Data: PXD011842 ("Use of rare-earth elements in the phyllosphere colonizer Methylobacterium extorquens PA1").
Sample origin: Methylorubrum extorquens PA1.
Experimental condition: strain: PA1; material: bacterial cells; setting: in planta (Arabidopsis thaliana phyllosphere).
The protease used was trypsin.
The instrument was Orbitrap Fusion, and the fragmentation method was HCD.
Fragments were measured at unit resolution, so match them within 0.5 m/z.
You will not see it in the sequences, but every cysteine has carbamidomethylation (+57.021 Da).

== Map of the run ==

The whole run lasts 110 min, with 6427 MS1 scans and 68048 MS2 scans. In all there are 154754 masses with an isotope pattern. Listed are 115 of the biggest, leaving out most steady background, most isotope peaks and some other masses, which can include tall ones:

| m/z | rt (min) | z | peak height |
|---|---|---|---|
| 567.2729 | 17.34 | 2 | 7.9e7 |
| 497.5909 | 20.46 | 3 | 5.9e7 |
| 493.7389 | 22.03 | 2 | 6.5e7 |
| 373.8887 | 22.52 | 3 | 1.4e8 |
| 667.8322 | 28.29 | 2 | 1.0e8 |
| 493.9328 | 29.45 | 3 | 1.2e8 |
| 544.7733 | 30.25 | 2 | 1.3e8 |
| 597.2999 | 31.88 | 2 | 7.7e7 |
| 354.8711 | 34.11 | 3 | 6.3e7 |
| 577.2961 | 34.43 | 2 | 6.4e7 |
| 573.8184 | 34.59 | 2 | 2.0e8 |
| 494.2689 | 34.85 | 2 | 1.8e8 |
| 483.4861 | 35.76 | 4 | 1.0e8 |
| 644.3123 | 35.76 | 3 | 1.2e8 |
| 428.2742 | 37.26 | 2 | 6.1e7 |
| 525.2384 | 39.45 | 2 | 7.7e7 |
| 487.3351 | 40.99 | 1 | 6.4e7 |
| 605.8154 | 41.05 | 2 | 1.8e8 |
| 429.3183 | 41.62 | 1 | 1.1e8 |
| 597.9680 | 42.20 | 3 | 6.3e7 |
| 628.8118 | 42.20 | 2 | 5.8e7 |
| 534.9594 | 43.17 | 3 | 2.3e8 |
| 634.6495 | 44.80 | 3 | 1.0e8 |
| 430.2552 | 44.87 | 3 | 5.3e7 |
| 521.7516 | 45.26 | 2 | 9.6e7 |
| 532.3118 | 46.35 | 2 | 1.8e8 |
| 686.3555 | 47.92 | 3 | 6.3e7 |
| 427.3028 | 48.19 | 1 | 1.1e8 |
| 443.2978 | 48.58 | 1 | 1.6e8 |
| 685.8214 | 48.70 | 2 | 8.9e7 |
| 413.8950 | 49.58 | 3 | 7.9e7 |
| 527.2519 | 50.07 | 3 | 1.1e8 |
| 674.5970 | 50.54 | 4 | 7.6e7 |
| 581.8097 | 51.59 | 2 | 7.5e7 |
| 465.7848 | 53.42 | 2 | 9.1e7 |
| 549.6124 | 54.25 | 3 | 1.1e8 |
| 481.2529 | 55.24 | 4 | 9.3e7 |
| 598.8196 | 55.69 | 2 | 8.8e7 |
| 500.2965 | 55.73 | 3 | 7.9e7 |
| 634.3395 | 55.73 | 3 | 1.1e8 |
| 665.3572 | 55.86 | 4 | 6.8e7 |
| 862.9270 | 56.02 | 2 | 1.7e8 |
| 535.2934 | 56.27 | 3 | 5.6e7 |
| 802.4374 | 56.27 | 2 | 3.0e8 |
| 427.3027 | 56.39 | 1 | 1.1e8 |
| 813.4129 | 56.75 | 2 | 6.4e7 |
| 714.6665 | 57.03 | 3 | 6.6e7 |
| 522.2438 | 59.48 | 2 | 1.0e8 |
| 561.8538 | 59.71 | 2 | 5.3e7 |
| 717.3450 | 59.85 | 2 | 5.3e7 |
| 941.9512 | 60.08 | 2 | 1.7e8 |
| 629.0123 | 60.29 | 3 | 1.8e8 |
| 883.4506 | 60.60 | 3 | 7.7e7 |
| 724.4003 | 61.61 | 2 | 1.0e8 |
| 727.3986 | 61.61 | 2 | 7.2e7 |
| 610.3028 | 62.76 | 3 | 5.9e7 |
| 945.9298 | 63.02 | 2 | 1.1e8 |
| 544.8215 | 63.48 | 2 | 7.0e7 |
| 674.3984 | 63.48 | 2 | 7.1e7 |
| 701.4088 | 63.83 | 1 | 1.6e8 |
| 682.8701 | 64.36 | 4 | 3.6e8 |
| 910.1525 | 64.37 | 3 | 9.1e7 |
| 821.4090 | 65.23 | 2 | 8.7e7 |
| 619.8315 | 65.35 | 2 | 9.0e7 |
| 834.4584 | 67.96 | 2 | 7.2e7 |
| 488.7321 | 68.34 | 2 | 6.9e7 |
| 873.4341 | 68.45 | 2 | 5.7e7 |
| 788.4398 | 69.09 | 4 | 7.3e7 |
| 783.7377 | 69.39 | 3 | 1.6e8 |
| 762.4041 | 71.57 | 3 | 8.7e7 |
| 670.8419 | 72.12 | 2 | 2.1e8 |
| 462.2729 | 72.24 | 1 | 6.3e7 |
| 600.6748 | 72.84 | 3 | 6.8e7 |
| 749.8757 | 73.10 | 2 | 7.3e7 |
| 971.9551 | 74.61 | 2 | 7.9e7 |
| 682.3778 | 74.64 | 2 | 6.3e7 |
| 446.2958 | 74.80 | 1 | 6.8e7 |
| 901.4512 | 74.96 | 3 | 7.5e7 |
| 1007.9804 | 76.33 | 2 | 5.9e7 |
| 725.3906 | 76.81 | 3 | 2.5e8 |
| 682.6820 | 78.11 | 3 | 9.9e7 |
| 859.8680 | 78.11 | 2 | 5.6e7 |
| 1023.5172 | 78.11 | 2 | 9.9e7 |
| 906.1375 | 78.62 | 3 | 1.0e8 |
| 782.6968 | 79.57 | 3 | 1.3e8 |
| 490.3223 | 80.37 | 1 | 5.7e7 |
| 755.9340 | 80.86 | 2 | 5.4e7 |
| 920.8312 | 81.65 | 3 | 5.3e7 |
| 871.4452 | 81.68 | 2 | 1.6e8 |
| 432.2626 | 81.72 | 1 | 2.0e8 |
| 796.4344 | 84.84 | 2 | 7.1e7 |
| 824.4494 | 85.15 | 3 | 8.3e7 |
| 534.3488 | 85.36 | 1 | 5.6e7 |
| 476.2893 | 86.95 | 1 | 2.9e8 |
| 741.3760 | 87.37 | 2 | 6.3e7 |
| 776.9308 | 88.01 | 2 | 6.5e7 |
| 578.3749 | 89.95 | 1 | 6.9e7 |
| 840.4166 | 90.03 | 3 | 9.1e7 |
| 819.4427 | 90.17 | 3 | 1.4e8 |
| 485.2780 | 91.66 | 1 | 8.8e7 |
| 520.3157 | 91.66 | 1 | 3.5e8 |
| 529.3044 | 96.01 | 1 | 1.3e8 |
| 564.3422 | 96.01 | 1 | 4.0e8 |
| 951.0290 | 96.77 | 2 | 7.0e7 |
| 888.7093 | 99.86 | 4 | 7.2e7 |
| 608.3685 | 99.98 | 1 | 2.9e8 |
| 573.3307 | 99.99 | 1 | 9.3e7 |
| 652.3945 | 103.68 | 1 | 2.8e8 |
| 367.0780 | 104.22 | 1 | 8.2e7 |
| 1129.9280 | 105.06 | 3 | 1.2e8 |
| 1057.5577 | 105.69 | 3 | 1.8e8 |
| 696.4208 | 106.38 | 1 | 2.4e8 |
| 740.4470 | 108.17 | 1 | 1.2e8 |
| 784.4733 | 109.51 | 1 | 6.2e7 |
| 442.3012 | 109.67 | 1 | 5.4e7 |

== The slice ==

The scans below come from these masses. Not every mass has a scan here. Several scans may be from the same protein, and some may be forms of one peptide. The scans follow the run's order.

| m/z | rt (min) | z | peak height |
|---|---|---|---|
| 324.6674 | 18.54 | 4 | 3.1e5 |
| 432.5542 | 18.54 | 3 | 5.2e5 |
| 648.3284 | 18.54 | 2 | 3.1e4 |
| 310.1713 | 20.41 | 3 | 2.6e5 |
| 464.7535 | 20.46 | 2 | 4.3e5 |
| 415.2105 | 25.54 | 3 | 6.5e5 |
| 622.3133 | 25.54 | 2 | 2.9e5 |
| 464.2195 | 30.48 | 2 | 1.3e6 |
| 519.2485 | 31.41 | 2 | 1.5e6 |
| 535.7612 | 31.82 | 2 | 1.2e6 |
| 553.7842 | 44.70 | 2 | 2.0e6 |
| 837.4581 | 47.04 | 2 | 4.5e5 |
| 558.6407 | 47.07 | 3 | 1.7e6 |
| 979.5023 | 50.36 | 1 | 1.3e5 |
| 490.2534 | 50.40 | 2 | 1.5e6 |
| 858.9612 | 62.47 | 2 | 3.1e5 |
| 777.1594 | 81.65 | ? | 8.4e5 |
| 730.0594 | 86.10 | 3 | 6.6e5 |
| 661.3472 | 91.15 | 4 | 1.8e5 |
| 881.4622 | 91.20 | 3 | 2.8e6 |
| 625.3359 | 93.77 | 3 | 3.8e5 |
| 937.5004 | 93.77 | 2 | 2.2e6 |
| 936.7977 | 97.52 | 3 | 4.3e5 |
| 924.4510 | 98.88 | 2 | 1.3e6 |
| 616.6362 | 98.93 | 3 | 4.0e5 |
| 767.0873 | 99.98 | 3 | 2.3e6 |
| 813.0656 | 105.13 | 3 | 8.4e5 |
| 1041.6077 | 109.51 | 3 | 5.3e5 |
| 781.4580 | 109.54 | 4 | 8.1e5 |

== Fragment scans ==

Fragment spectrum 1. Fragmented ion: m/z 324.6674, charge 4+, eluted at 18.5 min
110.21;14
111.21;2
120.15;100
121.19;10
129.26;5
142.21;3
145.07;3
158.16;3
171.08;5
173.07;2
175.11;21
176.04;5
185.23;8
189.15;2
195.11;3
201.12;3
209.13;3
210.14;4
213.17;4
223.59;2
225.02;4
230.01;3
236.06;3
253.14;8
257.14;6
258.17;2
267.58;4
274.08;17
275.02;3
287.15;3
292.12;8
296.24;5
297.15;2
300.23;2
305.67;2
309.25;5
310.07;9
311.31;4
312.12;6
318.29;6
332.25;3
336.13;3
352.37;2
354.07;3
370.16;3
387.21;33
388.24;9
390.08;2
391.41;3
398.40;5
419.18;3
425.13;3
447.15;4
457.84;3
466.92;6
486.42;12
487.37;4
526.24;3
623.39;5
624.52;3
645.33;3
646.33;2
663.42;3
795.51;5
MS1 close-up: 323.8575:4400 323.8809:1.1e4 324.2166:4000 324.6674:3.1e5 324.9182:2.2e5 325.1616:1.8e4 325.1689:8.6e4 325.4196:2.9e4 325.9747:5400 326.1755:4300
Assigned peaks:
175.11 → y1 +R
274.08 → y2 +V
387.21 → y3 +I
486.42 → y4 +V
623.39 → y5 +H
795.51 → y7 +GD
336.13 → a3
110.21 → imm(H)
120.15 → imm(F)
388.24 → y3 M+1
487.37 → y4 M+1
Possible sequences:
* FTDHGDHVIVR [0.99]
Source protein: Acyl-CoA dehydrogenase (TK0001_1882, A0A2N9AM92, Methylorubrum extorquens)

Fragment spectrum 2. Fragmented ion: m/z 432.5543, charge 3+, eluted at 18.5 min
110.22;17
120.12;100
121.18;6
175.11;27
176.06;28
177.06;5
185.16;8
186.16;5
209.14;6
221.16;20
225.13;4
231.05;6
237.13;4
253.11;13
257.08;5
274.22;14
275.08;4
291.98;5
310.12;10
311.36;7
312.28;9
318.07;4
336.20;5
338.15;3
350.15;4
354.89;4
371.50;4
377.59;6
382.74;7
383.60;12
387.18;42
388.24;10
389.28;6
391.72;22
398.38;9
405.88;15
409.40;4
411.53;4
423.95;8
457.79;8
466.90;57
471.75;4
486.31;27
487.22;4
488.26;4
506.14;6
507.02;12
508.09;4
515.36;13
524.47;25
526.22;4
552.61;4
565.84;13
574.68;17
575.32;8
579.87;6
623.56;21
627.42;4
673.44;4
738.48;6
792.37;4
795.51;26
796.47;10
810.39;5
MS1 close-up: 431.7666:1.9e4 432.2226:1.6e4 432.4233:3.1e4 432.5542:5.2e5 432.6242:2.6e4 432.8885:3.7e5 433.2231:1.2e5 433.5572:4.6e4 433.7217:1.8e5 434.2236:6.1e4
Same neutral mass as scan 1, at another charge and at about the same time. Recurring here: scan 1's y1, y2, y3, y4, y5 and y7.
Assigned peaks:
175.11 → y1 +R
274.22 → y2 +V
387.18 → y3 +I
486.31 → y4 +V
623.56 → y5 +H
312.28 → y5^2
738.48 → y6 +D
795.51 → y7 +G
398.38 → y7^2
466.90 → y8^2 +H
524.47 → y9^2 +D
574.68 → y10^2 +T
383.60 → y10^3
810.39 → b7
405.88 → b7^2
515.36 → y9-H2O^2
565.84 → y10-H2O^2
221.16 → a2
336.20 → a3
110.22 → imm(H)
120.12 → imm(F)
388.24 → y3 M+1
487.22 → y4 M+1
796.47 → y7 M+1
Possible sequences:
* FTDHGDHVIVR [0.99]
Source protein: Acyl-CoA dehydrogenase (TK0001_1882, A0A2N9AM92, Methylorubrum extorquens)

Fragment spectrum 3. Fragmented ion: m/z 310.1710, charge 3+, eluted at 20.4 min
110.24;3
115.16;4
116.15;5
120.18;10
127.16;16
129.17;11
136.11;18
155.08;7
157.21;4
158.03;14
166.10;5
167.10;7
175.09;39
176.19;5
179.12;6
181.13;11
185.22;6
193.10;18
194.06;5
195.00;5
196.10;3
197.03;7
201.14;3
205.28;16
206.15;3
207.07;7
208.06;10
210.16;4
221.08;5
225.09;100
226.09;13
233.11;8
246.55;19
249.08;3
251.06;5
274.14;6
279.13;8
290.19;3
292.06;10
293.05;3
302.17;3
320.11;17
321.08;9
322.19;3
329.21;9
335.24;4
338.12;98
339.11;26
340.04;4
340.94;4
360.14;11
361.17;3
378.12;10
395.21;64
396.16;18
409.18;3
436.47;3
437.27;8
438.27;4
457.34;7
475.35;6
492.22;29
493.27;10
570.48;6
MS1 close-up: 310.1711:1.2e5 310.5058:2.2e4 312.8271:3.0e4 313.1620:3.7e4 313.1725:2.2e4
Assigned peaks:
175.09 → y1 +R
395.21 → y3 +GY
492.22 → y4 +P
246.55 → y4^2
225.09 → b2 +SH
437.27 → b4 +LV
158.03 → y1-NH3
207.07 → b2-H2O
197.03 → a2
320.11 → b3-H2O or y2-H2O
338.12 → y2 or b3
378.12 → y3-NH3 or b7^2
136.11 → imm(Y)
396.16 → y3 M+1
493.27 → y4 M+1
Possible sequences:
* SHLVPGYR [0.98]
Source protein: Acyl-CoA dehydrogenase (TK0001_1882, A0A2N9AM92, Methylorubrum extorquens)

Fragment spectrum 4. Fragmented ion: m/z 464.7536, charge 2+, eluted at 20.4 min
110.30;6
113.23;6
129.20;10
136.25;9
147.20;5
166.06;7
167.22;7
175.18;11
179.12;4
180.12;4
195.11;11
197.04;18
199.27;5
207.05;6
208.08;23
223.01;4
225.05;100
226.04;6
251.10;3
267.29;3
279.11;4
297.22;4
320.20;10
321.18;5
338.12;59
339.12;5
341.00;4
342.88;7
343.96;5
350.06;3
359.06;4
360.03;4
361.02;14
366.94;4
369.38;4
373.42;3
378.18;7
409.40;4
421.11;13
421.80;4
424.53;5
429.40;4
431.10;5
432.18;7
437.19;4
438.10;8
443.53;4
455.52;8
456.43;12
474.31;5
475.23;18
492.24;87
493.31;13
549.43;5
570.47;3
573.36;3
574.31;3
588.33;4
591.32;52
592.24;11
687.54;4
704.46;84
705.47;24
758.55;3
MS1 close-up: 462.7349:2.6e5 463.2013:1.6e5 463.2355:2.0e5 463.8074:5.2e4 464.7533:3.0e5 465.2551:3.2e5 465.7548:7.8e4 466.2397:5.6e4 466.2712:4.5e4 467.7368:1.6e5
Same neutral mass as scan 3, in a different charge state and at about the same time. The peaks in common include that scan's b2, b4, y1 and y4.
Assigned peaks:
175.18 → y1 +R
492.24 → y4 +PGY
591.32 → y5 +V
704.46 → y6 +L
421.11 → y7^2 +H
225.05 → b2 +SH
437.19 → b4 +LV
378.18 → y3-NH3
475.23 → y4-NH3
207.05 → b2-H2O
208.08 → b2-NH3
197.04 → a2
320.20 → b3-H2O or y2-H2O
338.12 → y2 or b3
455.52 → precursor-H2O^2
136.25 → imm(Y)
493.31 → y4 M+1
592.24 → y5 M+1
705.47 → y6 M+1
Possible sequences:
* SHLVPGYR [0.99]
Source protein: Acyl-CoA dehydrogenase (TK0001_1882, A0A2N9AM92, Methylorubrum extorquens)

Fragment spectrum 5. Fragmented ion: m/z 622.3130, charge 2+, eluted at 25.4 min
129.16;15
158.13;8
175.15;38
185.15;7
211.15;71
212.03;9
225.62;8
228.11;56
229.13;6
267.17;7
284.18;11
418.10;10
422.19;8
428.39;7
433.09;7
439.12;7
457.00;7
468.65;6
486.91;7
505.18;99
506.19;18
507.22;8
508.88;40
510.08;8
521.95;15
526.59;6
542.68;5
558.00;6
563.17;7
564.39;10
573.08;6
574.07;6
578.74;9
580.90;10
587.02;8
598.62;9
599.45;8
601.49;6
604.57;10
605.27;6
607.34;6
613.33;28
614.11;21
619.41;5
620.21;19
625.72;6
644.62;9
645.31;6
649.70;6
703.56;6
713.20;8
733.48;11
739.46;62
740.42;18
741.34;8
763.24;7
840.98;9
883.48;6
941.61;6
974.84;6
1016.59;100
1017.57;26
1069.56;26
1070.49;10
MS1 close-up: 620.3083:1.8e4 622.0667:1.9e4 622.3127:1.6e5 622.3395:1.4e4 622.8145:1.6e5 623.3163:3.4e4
Assigned peaks:
175.15 → y1 +R
418.10 → y4 +GGE
505.18 → y5 +S
620.21 → y6 +D
733.48 → y7 +I
1016.59 → y9 +PW
508.88 → y9^2
587.02 → y10^2 +R
228.11 → b2 +AR
739.46 → b6
883.48 → b8 +SG
1069.56 → b10 +GE
158.13 → y1-NH3
211.15 → b2-NH3
607.34 → b5-NH3
613.33 → precursor-H2O^2
506.19 → y5 M+1
740.42 → b6 M+1
1017.57 → y9 M+1
1070.49 → b10 M+1
Possible sequences:
* ARPWIDSGGER [0.99]
Source protein: Acyl-CoA dehydrogenase (TK0001_1882, A0A2N9AM92, Methylorubrum extorquens)

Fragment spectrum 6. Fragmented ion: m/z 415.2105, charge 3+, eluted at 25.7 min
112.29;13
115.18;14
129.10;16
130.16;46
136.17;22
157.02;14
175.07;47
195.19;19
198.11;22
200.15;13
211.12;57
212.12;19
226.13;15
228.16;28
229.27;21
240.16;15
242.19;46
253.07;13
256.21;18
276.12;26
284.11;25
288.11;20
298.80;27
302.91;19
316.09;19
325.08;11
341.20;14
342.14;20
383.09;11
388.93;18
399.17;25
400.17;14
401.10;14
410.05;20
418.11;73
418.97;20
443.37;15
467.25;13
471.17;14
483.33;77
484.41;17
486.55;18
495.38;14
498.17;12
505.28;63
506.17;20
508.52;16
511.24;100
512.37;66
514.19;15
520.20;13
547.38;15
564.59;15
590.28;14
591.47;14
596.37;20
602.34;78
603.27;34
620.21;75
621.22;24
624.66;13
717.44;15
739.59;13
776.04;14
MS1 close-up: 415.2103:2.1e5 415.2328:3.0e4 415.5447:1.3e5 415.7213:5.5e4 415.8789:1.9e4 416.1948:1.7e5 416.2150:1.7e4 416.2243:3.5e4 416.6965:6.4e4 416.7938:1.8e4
The same neutral mass as scan 5, at another charge and at about the same time. Recurring here: that scan's b2, y1, y4, y5 and y6.
Assigned peaks:
175.07 → y1 +R
418.11 → y4 +GGE
505.28 → y5 +S
253.07 → y5^2
620.21 → y6 +D
228.16 → b2 +AR
325.08 → b3 +P
511.24 → b4 +W
256.21 → b4^2
401.10 → y4-NH3
211.12 → b2-NH3
200.15 → a2
418.97 → y4 M+1
506.17 → y5 M+1
621.22 → y6 M+1
Possible sequences:
* ARPWIDSGGER [0.99]
Source protein: Acyl-CoA dehydrogenase (TK0001_1882, A0A2N9AM92, Methylorubrum extorquens)

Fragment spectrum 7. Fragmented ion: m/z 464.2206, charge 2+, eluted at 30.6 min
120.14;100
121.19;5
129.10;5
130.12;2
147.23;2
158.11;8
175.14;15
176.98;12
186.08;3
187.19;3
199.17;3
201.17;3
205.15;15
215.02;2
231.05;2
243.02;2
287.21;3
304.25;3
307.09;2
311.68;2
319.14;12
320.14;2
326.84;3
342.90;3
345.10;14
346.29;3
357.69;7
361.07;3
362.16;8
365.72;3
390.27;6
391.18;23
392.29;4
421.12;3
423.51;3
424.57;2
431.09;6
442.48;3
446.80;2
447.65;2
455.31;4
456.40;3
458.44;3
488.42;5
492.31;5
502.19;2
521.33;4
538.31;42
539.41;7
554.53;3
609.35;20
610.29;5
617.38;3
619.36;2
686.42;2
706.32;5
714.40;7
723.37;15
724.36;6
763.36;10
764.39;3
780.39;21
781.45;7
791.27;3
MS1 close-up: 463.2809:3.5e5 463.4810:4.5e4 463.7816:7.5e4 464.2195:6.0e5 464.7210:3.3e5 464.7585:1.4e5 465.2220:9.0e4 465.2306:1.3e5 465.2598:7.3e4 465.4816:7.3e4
Assigned peaks:
175.14 → y1 +R
304.25 → y2 +E
391.18 → y3 +S
538.31 → y4 +F
609.35 → y5 +A
723.37 → y6 +N
780.39 → y7 +G
205.15 → b2 +FG
319.14 → b3 +N
390.27 → b4 +A
158.11 → y1-NH3
287.21 → y2-NH3
706.32 → y6-NH3
763.36 → y7-NH3
187.19 → b2-H2O
176.98 → a2
392.29 → y3 M+1
539.41 → y4 M+1
610.29 → y5 M+1
724.36 → y6 M+1
764.39 → y7-NH3 M+1
781.45 → y7 M+1
Possible sequences:
* FGNAFSER [0.99]
Source protein: Acyl-CoA dehydrogenase (TK0001_1882, A0A2N9AM92, Methylorubrum extorquens)

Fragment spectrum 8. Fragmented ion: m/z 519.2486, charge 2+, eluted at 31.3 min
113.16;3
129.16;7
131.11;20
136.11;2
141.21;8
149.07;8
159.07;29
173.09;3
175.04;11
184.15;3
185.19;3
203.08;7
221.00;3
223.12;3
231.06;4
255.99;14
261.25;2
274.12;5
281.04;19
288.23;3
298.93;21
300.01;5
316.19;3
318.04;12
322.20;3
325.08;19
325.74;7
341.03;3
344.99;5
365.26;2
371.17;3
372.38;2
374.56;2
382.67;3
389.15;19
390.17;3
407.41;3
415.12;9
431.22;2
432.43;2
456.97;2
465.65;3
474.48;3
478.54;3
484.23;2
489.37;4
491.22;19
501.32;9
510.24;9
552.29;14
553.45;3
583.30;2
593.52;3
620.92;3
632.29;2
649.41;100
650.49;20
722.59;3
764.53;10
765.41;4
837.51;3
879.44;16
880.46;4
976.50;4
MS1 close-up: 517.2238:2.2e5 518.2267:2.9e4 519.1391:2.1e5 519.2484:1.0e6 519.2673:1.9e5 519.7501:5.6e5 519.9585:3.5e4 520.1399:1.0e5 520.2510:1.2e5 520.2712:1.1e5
Assigned peaks:
175.04 → y1 +R
288.23 → y2 +I
552.29 → y4 +YT
649.41 → y5 +P
325.08 → y5^2
764.53 → y6 +D
879.44 → y7 +D
159.07 → b2 +AS
274.12 → b3 +D
389.15 → b4 +D
141.21 → b2-H2O
255.99 → b3-H2O
131.11 → a2
510.24 → precursor-H2O^2
136.11 → imm(Y)
390.17 → b4 M+1
553.45 → y4 M+1
650.49 → y5 M+1
765.41 → y6 M+1
880.46 → y7 M+1
Possible sequences:
* ASDDPYTIR [0.99]
Source protein: Acyl-CoA dehydrogenase (TK0001_1882, A0A2N9AM92, Methylorubrum extorquens)

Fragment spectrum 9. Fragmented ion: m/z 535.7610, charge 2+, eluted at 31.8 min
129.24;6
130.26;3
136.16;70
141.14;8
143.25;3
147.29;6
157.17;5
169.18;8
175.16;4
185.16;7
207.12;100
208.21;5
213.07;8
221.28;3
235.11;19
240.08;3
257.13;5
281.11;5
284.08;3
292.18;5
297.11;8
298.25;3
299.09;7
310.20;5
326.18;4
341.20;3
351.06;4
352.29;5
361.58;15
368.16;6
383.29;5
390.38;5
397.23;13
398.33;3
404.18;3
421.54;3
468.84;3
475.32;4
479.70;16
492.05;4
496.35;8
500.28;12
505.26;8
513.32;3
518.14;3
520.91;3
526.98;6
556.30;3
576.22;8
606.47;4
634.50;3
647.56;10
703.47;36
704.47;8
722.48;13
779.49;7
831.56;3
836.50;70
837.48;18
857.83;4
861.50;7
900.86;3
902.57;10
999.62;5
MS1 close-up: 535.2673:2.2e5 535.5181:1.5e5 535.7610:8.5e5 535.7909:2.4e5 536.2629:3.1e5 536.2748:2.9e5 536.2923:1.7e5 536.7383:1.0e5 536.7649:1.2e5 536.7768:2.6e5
Assigned peaks:
147.29 → y1 +K
310.20 → y2 +Y
397.23 → y3 +S
496.35 → y4 +V
722.48 → y6 +PE
361.58 → y6^2
779.49 → y7 +G
836.50 → y8 +G
999.62 → y9 +Y
500.28 → y9^2
235.11 → b2 +AY
292.18 → b3 +G
129.24 → y1-H2O
207.12 → a2
136.16 → imm(Y)
398.33 → y3 M+1
837.48 → y8 M+1
Possible sequences:
* AYGGPEVSYK [0.99]
Source protein: Acyl-CoA dehydrogenase (TK0001_1882, A0A2N9AM92, Methylorubrum extorquens)

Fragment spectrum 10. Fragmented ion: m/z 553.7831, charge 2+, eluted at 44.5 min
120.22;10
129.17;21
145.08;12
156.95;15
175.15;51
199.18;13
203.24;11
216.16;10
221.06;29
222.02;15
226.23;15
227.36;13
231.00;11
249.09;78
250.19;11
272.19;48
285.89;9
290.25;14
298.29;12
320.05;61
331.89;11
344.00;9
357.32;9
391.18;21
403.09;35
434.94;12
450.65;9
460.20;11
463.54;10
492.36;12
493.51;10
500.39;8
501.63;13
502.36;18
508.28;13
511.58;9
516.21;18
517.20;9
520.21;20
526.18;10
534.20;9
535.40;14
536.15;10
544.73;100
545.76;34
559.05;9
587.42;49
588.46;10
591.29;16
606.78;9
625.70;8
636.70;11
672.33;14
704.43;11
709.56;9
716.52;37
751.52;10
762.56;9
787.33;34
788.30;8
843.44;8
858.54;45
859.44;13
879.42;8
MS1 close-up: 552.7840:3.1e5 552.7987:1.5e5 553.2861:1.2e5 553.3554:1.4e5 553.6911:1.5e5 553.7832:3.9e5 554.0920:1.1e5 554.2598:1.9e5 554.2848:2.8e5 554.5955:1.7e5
Assigned peaks:
175.15 → y1 +R
290.25 → y2 +D
403.09 → y3 +L
516.21 → y4 +L
587.42 → y5 +A
716.52 → y6 +E
787.33 → y7 +A
858.54 → y8 +A
249.09 → b2 +[Gln->pyro-Glu]-QH
320.05 → b3 +A
391.18 → b4 +A
520.21 → b5 +E
591.29 → b6 +A
704.43 → b7 +L
231.00 → b2-H2O
221.06 → a2
544.73 → precursor-H2O^2
588.46 → y5 M+1
788.30 → y7 M+1
859.44 → y8 M+1
Possible sequences:
* [Gln->pyro-Glu]-QHAAEALLDR [0.99]
Source protein: Acyl-CoA dehydrogenase (TK0001_1882, A0A2N9AM92, Methylorubrum extorquens)

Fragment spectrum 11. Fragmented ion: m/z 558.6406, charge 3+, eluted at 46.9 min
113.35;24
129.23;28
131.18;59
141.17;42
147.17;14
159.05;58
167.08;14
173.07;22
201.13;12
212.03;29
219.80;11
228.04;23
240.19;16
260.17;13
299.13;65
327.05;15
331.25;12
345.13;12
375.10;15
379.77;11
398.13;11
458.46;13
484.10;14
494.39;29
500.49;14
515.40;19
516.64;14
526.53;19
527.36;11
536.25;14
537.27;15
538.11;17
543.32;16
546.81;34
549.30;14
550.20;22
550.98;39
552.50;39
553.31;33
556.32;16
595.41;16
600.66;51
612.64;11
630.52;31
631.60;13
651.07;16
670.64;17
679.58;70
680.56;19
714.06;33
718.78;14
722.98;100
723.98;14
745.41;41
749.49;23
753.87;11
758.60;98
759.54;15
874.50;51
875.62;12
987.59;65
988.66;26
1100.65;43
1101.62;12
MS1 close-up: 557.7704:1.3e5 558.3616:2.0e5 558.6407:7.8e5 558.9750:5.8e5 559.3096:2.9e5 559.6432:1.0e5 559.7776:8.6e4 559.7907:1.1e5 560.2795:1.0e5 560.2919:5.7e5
Assigned peaks:
147.17 → y1 +K
630.52 → y5
745.41 → y6 +D
874.50 → y7 +E
987.59 → y8 +I
494.39 → y8^2
1100.65 → y9 +I
550.98 → y9^2
600.66 → y10^2 +V
651.07 → y11^2 +T
679.58 → y12^2 +G
722.98 → y13^2 +S
758.60 → y14^2 +A
159.05 → b2 +GT
749.49 → y14-H2O^2
212.03 → b3-H2O
299.13 → b4-H2O
556.32 → b7-H2O
131.18 → a2
631.60 → y5 M+1
875.62 → y7 M+1
988.66 → y8 M+1
1101.62 → y9 M+1
Possible sequences:
* GTASGTVIIEDVRVEK [0.50]
* GTASGTVLIEDVRVEK [0.50]
The sequence fits with Ile and with Leu.
Source protein: Acyl-CoA dehydrogenase (TK0001_1882, A0A2N9AM92, Methylorubrum extorquens)

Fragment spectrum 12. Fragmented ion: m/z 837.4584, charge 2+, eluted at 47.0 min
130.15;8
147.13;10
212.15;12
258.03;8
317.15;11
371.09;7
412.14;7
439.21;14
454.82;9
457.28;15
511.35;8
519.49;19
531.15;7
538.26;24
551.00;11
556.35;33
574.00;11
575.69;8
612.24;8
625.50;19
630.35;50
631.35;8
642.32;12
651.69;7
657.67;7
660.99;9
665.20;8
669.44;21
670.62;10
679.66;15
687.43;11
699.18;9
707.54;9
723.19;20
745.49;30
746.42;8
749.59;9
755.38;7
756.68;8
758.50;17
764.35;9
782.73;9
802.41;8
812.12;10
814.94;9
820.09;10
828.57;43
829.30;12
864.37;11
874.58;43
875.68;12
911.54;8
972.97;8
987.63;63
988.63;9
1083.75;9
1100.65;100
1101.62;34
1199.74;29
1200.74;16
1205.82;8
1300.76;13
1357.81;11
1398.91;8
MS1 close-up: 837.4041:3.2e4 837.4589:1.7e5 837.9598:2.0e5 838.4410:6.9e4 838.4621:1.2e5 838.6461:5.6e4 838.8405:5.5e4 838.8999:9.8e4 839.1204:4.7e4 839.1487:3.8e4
Assigned peaks:
147.13 → y1 +K
630.35 → y5
745.49 → y6 +D
874.58 → y7 +E
987.63 → y8 +I
1100.65 → y9 +I
551.00 → y9^2
1199.74 → y10 +V
1300.76 → y11 +T
1357.81 → y12 +G
679.66 → y12^2
723.19 → y13^2 +S
758.50 → y14^2 +A
317.15 → b4
687.43 → b8
1398.91 → b14
130.15 → y1-NH3
258.03 → y2-H2O
749.59 → y14-H2O^2
212.15 → b3-H2O
457.28 → b6-H2O
556.35 → b7-H2O
669.44 → b8-H2O
911.54 → b10-H2O
755.38 → b15-H2O^2
828.57 → precursor-H2O^2
631.35 → y5 M+1
670.62 → b8-H2O M+1
746.42 → y6 M+1
875.68 → y7 M+1
988.63 → y8 M+1
1101.62 → y9 M+1
1200.74 → y10 M+1
Possible sequences:
* GTASGTVIIEDVRVEK [0.50]
* GTASGTVLIEDVRVEK [0.50]
The sequence fits with Ile and with Leu.
Source protein: Acyl-CoA dehydrogenase (TK0001_1882, A0A2N9AM92, Methylorubrum extorquens)

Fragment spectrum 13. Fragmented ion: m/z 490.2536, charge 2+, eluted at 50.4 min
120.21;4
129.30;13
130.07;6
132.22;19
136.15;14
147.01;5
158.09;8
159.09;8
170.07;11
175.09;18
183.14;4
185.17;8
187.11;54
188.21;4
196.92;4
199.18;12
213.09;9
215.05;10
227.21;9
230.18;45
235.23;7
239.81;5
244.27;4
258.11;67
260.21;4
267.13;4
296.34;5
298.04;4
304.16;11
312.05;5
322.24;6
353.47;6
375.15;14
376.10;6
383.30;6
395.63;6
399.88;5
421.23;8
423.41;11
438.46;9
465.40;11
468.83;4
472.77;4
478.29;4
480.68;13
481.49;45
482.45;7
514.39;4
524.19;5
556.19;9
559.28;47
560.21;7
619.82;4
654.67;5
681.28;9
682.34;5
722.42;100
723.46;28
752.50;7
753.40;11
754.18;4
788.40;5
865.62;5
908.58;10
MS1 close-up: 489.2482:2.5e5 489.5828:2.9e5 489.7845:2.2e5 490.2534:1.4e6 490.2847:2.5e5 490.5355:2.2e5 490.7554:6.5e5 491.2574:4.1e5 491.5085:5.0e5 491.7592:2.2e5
Assigned peaks:
175.09 → y1 +R
304.16 → y2 +E
375.15 → y3 +A
559.28 → y5 +AI
722.42 → y6 +Y
908.58 → y7 +W
258.11 → b2 +AW
421.23 → b3 +Y
158.09 → y1-NH3
230.18 → a2
481.49 → precursor-H2O^2
136.15 → imm(Y)
560.21 → y5 M+1
723.46 → y6 M+1
Possible sequences:
* AWYAIAER [0.99]
Source protein: Acyl-CoA dehydrogenase (TK0001_1882, A0A2N9AM92, Methylorubrum extorquens)

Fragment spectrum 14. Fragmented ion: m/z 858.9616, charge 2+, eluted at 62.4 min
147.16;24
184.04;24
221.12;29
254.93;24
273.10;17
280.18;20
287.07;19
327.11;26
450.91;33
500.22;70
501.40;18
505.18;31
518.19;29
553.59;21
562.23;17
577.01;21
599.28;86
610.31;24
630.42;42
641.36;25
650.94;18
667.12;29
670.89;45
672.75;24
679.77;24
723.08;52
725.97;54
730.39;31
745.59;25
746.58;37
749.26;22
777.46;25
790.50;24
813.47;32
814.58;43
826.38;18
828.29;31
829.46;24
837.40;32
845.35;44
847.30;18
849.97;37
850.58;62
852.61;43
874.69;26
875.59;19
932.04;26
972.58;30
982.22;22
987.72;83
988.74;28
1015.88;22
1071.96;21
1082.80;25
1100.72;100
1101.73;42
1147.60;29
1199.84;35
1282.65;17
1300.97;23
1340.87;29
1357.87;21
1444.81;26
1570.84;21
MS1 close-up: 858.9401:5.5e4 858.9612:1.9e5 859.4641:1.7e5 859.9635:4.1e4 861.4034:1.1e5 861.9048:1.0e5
Assigned peaks:
147.16 → y1 +K
630.42 → y5
745.59 → y6 +D
874.69 → y7 +E
987.72 → y8 +I
1100.72 → y9 +I
1199.84 → y10 +V
650.94 → y11^2 +T
1357.87 → y12 +G
679.77 → y12^2
1444.81 → y13 +S
723.08 → y13^2
273.10 → b3 +[Carbamyl]-GTA
518.19 → b6 +SGT
730.39 → b8 +VI
972.58 → b10 +IE
1570.84 → b15
1340.87 → y12-NH3
184.04 → b2-H2O
500.22 → b6-H2O
599.28 → b7-H2O
849.97 → precursor-H2O^2
501.40 → b6-H2O M+1
988.74 → y8 M+1
1101.73 → y9 M+1
Possible sequences:
* [Carbamyl]-GTASGTVIIEDVRVEK [0.40]
* [Carbamyl]-GTASGTVLIEDVRVEK [0.40]
The sequence fits with Ile and with Leu.
Source protein: Acyl-CoA dehydrogenase (TK0001_1882, A0A2N9AM92, Methylorubrum extorquens), if the peptide is right

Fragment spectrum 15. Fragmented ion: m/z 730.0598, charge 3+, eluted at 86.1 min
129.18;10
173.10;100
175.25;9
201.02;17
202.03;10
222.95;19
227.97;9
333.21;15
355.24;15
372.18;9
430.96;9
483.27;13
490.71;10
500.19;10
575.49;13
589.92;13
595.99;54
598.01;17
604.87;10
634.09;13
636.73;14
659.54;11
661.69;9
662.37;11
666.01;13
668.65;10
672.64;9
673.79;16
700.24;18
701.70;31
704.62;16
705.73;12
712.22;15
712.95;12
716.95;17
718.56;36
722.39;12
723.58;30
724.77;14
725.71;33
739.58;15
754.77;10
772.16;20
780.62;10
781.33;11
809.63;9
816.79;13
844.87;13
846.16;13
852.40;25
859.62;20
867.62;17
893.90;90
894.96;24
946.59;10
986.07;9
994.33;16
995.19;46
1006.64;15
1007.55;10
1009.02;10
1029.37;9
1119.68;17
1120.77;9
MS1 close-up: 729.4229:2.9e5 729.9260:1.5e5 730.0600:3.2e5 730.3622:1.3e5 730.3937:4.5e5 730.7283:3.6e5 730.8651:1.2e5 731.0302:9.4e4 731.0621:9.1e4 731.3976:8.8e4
Assigned peaks:
175.25 → y1 +R
333.21 → y3 +GT
859.62 → y8
1006.64 → y9 +F
1119.68 → y10 +L
780.62 → y14^2
844.87 → y15^2 +E
893.90 → y16^2 +P
595.99 → y16^3
201.02 → b2 +TV
500.19 → b5 +SDP
173.10 → a2
1120.77 → y10 M+1
Possible sequences:
* TVSDPEQQALLFGQ[Deamidated]VLKGTR [0.90]
Source protein: Acyl-CoA dehydrogenase (TK0001_1882, A0A2N9AM92, Methylorubrum extorquens)

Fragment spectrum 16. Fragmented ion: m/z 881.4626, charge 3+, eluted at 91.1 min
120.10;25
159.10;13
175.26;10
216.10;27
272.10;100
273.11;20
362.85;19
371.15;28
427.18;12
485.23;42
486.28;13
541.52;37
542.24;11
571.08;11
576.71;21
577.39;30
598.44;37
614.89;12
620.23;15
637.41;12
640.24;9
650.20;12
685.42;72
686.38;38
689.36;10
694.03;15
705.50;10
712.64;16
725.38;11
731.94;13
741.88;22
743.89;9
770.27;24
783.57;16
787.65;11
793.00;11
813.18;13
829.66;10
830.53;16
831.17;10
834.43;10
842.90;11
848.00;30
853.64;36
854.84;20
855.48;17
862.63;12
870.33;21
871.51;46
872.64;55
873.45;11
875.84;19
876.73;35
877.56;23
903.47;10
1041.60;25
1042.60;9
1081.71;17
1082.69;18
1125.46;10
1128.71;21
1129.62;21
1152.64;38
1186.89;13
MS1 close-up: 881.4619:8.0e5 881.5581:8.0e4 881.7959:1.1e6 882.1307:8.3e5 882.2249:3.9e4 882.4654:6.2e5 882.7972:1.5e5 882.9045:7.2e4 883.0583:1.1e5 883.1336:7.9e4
Assigned peaks:
175.26 → y1 +R
272.10 → y2 +P
371.15 → y3 +V
485.23 → y4 +N
598.44 → y5 +I
685.42 → y6 +S
871.51 → y7 +W
1041.60 → y9 +GL
1128.71 → y10 +S
848.00 → y23^3
216.10 → b2 +TN
362.85 → b7^2
853.64 → b8 +E
1081.71 → b10 +LD
541.52 → b10^2
1152.64 → b11 +A
694.03 → b13^2 +FS
875.84 → precursor-H2O^3
120.10 → imm(F)
159.10 → imm(W)
486.28 → y4 M+1
686.38 → y6 M+1
854.84 → b8 M+1
1042.60 → y9 M+1
Possible sequences:
* TNARPLAELDAFSQSGLWSINVPR [0.99]
Source protein: Acyl-CoA dehydrogenase (TK0001_1882, A0A2N9AM92, Methylorubrum extorquens)

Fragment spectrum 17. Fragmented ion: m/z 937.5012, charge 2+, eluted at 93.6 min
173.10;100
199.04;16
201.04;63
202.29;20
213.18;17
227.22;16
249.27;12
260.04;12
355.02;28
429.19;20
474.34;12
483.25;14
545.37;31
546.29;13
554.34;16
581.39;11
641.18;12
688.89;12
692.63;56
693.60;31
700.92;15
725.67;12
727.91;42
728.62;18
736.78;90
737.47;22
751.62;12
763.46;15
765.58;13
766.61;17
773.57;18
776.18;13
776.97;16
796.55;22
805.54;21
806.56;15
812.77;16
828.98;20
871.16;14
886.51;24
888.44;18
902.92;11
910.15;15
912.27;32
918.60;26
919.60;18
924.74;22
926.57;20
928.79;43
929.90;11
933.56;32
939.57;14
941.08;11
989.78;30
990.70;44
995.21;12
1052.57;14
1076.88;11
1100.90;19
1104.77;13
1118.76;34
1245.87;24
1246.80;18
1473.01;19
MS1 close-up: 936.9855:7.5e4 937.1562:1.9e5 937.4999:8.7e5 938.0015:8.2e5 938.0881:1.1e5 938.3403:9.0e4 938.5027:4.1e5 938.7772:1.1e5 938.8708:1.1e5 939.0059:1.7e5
Compared with scan 15, this peptide measures about 314.17 Da lighter. The peaks in common include scan 15's b2. Moved by the same mass, divided by the ion's charge: scan 15's y8 to 545.37 (y5 here), y9 to 692.63 (y6 here), y10 to 805.54 (y7 here), y16^2 to 736.78 (y13^2 here).
Assigned peaks:
545.37 → y5
692.63 → y6 +F
805.54 → y7 +L
918.60 → y8 +L
989.78 → y9 +A
1245.87 → y11 +QQ
736.78 → y13^2 +PE
201.04 → b2 +TV
939.57 → b9-NH3
1052.57 → b10-NH3
173.10 → a2
260.04 → y2 or a3
928.79 → precursor-H2O^2
546.29 → y5 M+1
693.60 → y6 M+1
806.56 → y7 M+1
919.60 → y8 M+1
1246.80 → y11 M+1
Possible sequences:
* TVSDPEQQALLFGQ[Deamidated]VLK [0.95]
Source protein: Acyl-CoA dehydrogenase (TK0001_1882, A0A2N9AM92, Methylorubrum extorquens)

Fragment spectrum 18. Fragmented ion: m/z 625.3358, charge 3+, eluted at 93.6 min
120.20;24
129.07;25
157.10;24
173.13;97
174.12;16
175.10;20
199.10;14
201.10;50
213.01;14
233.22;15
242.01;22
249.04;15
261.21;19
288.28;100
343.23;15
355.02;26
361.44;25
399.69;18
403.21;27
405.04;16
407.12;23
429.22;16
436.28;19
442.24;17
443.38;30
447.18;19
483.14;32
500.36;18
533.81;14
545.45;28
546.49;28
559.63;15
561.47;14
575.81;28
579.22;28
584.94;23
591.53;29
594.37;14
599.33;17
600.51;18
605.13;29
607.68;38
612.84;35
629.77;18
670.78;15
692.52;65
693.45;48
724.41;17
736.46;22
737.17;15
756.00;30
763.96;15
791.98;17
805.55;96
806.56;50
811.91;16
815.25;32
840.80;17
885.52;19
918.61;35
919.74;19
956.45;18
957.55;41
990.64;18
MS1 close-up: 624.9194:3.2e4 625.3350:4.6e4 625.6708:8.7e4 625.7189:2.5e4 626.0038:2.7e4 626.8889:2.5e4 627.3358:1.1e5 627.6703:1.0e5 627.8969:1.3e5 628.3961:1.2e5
The same neutral mass as scan 17, in a different charge state and at about the same time. Recurring here: that scan's b2, y5, y6, y7, y8 and y13^2.
Assigned peaks:
545.45 → y5
692.52 → y6 +F
805.55 → y7 +L
918.61 → y8 +L
559.63 → y10^2 +QA
736.46 → y13^2 +PEQ
201.10 → b2 +TV
288.28 → b3 +S
403.21 → b4 +D
500.36 → b5 +P
885.52 → b8 +EQQ
443.38 → b8^2
956.45 → b9 +A
129.07 → y1-H2O
173.13 → a2
120.20 → imm(F)
806.56 → y7 M+1
919.74 → y8 M+1
Possible sequences:
* TVSDPEQQALLFGQ[Deamidated]VLK [0.80]
Source protein: Acyl-CoA dehydrogenase (TK0001_1882, A0A2N9AM92, Methylorubrum extorquens), if the peptide is right

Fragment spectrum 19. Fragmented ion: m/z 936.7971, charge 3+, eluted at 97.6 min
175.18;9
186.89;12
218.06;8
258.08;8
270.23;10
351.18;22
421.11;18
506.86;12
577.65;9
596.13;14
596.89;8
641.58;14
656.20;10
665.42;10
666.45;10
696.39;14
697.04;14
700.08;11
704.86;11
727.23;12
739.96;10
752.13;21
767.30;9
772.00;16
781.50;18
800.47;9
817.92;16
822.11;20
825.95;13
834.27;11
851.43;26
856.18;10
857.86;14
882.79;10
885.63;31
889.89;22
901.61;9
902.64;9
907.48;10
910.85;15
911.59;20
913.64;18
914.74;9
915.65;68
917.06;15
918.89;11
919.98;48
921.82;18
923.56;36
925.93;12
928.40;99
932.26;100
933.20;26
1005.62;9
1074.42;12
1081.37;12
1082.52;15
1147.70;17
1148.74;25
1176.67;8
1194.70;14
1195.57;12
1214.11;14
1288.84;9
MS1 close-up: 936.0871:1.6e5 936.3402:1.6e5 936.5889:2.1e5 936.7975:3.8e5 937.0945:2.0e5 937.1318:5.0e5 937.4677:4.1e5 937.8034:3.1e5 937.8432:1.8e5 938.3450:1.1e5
Against scan 13, this peptide measures about 1828.88 Da heavier. The peaks in common include scan 13's b2, b3 and y1.
Assigned peaks:
175.18 → y1 +R
665.42 → y6
851.43 → y7 +W
1081.37 → y9 +DD
258.08 → b2 +AW
421.11 → b3 +Y
1147.70 → b10
1176.67 → y10-H2O
915.65 → y17-H2O^2
1194.70 → y10 or y22^2
Possible sequences:
* AWYAIAERDAPGLTVIDDWSAFGQR [0.90]
Source protein: Acyl-CoA dehydrogenase (TK0001_1882, A0A2N9AM92, Methylorubrum extorquens)

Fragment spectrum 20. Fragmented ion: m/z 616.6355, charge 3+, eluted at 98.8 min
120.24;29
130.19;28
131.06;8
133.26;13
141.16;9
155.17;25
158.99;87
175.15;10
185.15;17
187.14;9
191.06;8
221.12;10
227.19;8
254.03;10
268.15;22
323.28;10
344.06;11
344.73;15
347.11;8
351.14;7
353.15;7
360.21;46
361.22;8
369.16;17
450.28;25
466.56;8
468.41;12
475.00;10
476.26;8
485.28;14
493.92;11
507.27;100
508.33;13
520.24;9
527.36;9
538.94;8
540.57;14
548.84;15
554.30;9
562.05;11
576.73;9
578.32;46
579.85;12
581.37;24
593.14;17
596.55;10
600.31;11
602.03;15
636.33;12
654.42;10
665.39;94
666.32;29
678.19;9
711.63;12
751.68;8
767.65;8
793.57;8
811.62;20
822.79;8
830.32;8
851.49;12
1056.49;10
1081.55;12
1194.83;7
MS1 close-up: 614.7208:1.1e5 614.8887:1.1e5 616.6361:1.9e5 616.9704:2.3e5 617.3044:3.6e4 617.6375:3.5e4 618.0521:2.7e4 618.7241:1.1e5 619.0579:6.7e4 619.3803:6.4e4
Against scan 19, the neutral mass is about 960.48 Da lighter. Recurring here: scan 19's y1, y6, y7 and y9. Moved by the same mass: scan 19's b10 to 187.14 (b2 here).
Assigned peaks:
175.15 → y1 +R
360.21 → y3 +GQ
507.27 → y4 +F
578.32 → y5 +A
665.39 → y6 +S
851.49 → y7 +W
1081.55 → y9 +DD
187.14 → b2 +DA
654.42 → b7
120.24 → imm(F)
158.99 → imm(W)
361.22 → y3 M+1
508.33 → y4 M+1
666.32 → y6 M+1
Possible sequences:
* DAPGLTVIDDWSAFGQR [0.99]
Source protein: Acyl-CoA dehydrogenase (TK0001_1882, A0A2N9AM92, Methylorubrum extorquens)

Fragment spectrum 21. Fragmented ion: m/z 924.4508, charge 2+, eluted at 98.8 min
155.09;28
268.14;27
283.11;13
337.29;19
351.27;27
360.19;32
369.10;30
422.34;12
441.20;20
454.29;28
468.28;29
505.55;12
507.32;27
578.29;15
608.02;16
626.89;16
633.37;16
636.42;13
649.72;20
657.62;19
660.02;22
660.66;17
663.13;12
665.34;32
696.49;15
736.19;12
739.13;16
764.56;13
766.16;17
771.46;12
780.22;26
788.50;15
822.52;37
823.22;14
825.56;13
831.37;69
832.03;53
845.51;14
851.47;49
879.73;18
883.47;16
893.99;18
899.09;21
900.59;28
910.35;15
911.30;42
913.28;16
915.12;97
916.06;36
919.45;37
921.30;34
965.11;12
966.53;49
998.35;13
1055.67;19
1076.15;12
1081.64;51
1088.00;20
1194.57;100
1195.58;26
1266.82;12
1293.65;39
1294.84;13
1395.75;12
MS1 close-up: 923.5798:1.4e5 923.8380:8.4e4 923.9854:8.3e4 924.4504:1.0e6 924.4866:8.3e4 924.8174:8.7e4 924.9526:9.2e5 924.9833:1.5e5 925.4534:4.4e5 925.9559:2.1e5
Same neutral mass as scan 20, in a different charge state and at about the same time. Recurring here: that scan's y3, y4, y5, y6, y7 and y9.
Assigned peaks:
360.19 → y3 +GQR
507.32 → y4 +F
578.29 → y5 +A
665.34 → y6 +S
851.47 → y7 +W
966.53 → y8 +D
1081.64 → y9 +D
1194.57 → y10 +I
1293.65 → y11 +V
831.37 → y15^2
454.29 → b5
636.42 → b7-H2O
915.12 → precursor-H2O^2
1195.58 → y10 M+1
1294.84 → y11 M+1
Possible sequences:
* DAPGLTVIDDWSAFGQR [0.99]
Source protein: Acyl-CoA dehydrogenase (TK0001_1882, A0A2N9AM92, Methylorubrum extorquens)

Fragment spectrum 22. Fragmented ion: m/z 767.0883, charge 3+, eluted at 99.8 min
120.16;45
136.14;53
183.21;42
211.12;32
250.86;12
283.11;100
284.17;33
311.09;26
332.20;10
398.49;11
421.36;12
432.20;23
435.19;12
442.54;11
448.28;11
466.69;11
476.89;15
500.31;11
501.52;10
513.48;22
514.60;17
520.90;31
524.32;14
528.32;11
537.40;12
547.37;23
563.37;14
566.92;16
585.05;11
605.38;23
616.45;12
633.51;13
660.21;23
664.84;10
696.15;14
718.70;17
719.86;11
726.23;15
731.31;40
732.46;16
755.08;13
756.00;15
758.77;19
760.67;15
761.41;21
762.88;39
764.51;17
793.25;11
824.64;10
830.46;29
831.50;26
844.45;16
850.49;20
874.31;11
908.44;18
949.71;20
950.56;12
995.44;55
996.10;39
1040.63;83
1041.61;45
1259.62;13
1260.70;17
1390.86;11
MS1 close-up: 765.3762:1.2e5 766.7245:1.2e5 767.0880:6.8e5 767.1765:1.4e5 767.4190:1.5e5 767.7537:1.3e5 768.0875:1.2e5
Assigned peaks:
432.20 → y4
547.37 → y5 +D
660.21 → y6 +L
731.31 → y7 +A
830.46 → y8 +V
1040.63 → y10 +PI
520.90 → y10^2
844.45 → y16^2
908.44 → y18^2 +GA
995.44 → y20^2 +SS
311.09 → b2 +FY
726.23 → b7
1259.62 → b12
283.11 → a2
761.41 → precursor-H2O^3
120.16 → imm(F)
136.14 → imm(Y)
732.46 → y7 M+1
1041.61 → y10 M+1
Possible sequences:
* FYSSGALLAHLVPIVALDAEGR [0.99]
Source protein: Acyl-CoA dehydrogenase (TK0001_1882, A0A2N9AM92, Methylorubrum extorquens)

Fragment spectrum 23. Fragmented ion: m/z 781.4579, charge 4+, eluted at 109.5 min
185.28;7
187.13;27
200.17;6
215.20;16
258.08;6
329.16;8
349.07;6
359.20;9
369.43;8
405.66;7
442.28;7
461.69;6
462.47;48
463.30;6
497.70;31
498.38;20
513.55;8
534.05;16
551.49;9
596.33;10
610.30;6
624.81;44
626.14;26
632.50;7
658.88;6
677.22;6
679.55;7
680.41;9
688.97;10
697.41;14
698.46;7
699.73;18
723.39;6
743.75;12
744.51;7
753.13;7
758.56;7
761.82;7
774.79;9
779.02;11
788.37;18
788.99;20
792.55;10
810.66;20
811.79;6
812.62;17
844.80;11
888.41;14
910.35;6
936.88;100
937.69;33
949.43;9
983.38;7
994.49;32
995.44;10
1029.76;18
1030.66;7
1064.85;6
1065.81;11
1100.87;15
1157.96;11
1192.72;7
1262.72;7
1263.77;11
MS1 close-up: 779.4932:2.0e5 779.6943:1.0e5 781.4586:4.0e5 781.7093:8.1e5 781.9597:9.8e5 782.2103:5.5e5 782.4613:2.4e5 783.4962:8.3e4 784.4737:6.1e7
Assigned peaks:
359.20 → y3 +AIR
699.73 → y7
812.62 → y8 +L
949.43 → y9 +H
596.33 → y11^2 +QN
1262.72 → y12 +A
788.37 → y15^2 +AQI
844.80 → y16^2 +I
888.41 → y17^2 +S
936.88 → y18^2 +P
624.81 → y18^3
1029.76 → y20^2 +AD
1100.87 → y22^2 +AA
215.20 → b2 +TL
513.55 → b5 +AQV
697.41 → b7 +IA
462.47 → b9^2 +II
1065.81 → b11 +AA
679.55 → b7-H2O
680.41 → b7-NH3
792.55 → b8-H2O
187.13 → a2
810.66 → b8 or b17^2
994.49 → y19^2 or b10
698.46 → b7 M+1
Possible sequences:
* TLAQVIAIIAAADPSIAQIAQNHLGIVAAIR [0.99]
Source protein: Acyl-CoA dehydrogenase (TK0001_1882, A0A2N9AM92, Methylorubrum extorquens)

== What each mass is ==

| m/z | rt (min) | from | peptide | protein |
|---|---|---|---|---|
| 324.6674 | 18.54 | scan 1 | FTDHGDHVIVR | Acyl-CoA dehydrogenase (A0A2N9AM92) |
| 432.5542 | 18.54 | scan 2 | FTDHGDHVIVR | Acyl-CoA dehydrogenase (A0A2N9AM92) |
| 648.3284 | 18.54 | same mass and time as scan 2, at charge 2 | FTDHGDHVIVR | Acyl-CoA dehydrogenase (A0A2N9AM92) |
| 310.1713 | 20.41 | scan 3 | SHLVPGYR | Acyl-CoA dehydrogenase (A0A2N9AM92) |
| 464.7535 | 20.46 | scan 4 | SHLVPGYR | Acyl-CoA dehydrogenase (A0A2N9AM92) |
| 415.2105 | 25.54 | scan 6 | ARPWIDSGGER | Acyl-CoA dehydrogenase (A0A2N9AM92) |
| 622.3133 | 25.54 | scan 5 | ARPWIDSGGER | Acyl-CoA dehydrogenase (A0A2N9AM92) |
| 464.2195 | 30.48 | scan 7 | FGNAFSER | Acyl-CoA dehydrogenase (A0A2N9AM92) |
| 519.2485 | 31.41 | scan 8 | ASDDPYTIR | Acyl-CoA dehydrogenase (A0A2N9AM92) |
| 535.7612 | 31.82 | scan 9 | AYGGPEVSYK | Acyl-CoA dehydrogenase (A0A2N9AM92) |
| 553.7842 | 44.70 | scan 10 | [Gln->pyro-Glu]-QHAAEALLDR | Acyl-CoA dehydrogenase (A0A2N9AM92) |
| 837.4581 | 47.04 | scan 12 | GTASGTVIIEDVRVEK (I or L uncertain) | Acyl-CoA dehydrogenase (A0A2N9AM92) |
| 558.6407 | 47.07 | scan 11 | GTASGTVIIEDVRVEK (I or L uncertain) | Acyl-CoA dehydrogenase (A0A2N9AM92) |
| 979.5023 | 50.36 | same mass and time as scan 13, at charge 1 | AWYAIAER | Acyl-CoA dehydrogenase (A0A2N9AM92) |
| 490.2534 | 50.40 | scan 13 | AWYAIAER | Acyl-CoA dehydrogenase (A0A2N9AM92) |
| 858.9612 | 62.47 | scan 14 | [Carbamyl]-GTASGTVIIEDVRVEK (only a guess) | Acyl-CoA dehydrogenase (A0A2N9AM92), if the peptide is right |
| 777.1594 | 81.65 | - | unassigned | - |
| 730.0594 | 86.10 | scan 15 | TVSDPEQQALLFGQ[Deamidated]VLKGTR | Acyl-CoA dehydrogenase (A0A2N9AM92) |
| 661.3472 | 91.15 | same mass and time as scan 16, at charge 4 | TNARPLAELDAFSQSGLWSINVPR | Acyl-CoA dehydrogenase (A0A2N9AM92) |
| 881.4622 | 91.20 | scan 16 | TNARPLAELDAFSQSGLWSINVPR | Acyl-CoA dehydrogenase (A0A2N9AM92) |
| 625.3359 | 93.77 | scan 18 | TVSDPEQQALLFGQ[Deamidated]VLK (uncertain) | Acyl-CoA dehydrogenase (A0A2N9AM92), if the peptide is right |
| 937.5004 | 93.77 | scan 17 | TVSDPEQQALLFGQ[Deamidated]VLK | Acyl-CoA dehydrogenase (A0A2N9AM92) |
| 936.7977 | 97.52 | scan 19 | AWYAIAERDAPGLTVIDDWSAFGQR | Acyl-CoA dehydrogenase (A0A2N9AM92) |
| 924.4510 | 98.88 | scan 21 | DAPGLTVIDDWSAFGQR | Acyl-CoA dehydrogenase (A0A2N9AM92) |
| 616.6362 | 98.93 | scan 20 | DAPGLTVIDDWSAFGQR | Acyl-CoA dehydrogenase (A0A2N9AM92) |
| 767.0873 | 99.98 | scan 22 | FYSSGALLAHLVPIVALDAEGR | Acyl-CoA dehydrogenase (A0A2N9AM92) |
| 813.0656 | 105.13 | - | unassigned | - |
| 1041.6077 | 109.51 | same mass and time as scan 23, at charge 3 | TLAQVIAIIAAADPSIAQIAQNHLGIVAAIR | Acyl-CoA dehydrogenase (A0A2N9AM92) |
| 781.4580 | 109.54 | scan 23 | TLAQVIAIIAAADPSIAQIAQNHLGIVAAIR | Acyl-CoA dehydrogenase (A0A2N9AM92) |

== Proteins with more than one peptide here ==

- Scans 1, 2, 3, 4, 5, 6, 7, 8, 9, 10, 11, 12, 13, 15, 16, 17, 19, 20, 21, 22 and 23: 16 peptides of Acyl-CoA dehydrogenase (TK0001_1882, A0A2N9AM92, Methylorubrum extorquens). These scans cover residues 59-151, 163-173, 177-247, 286-305 and 314-323 of its 419 residues. Scans 14 and 18 may belong here too.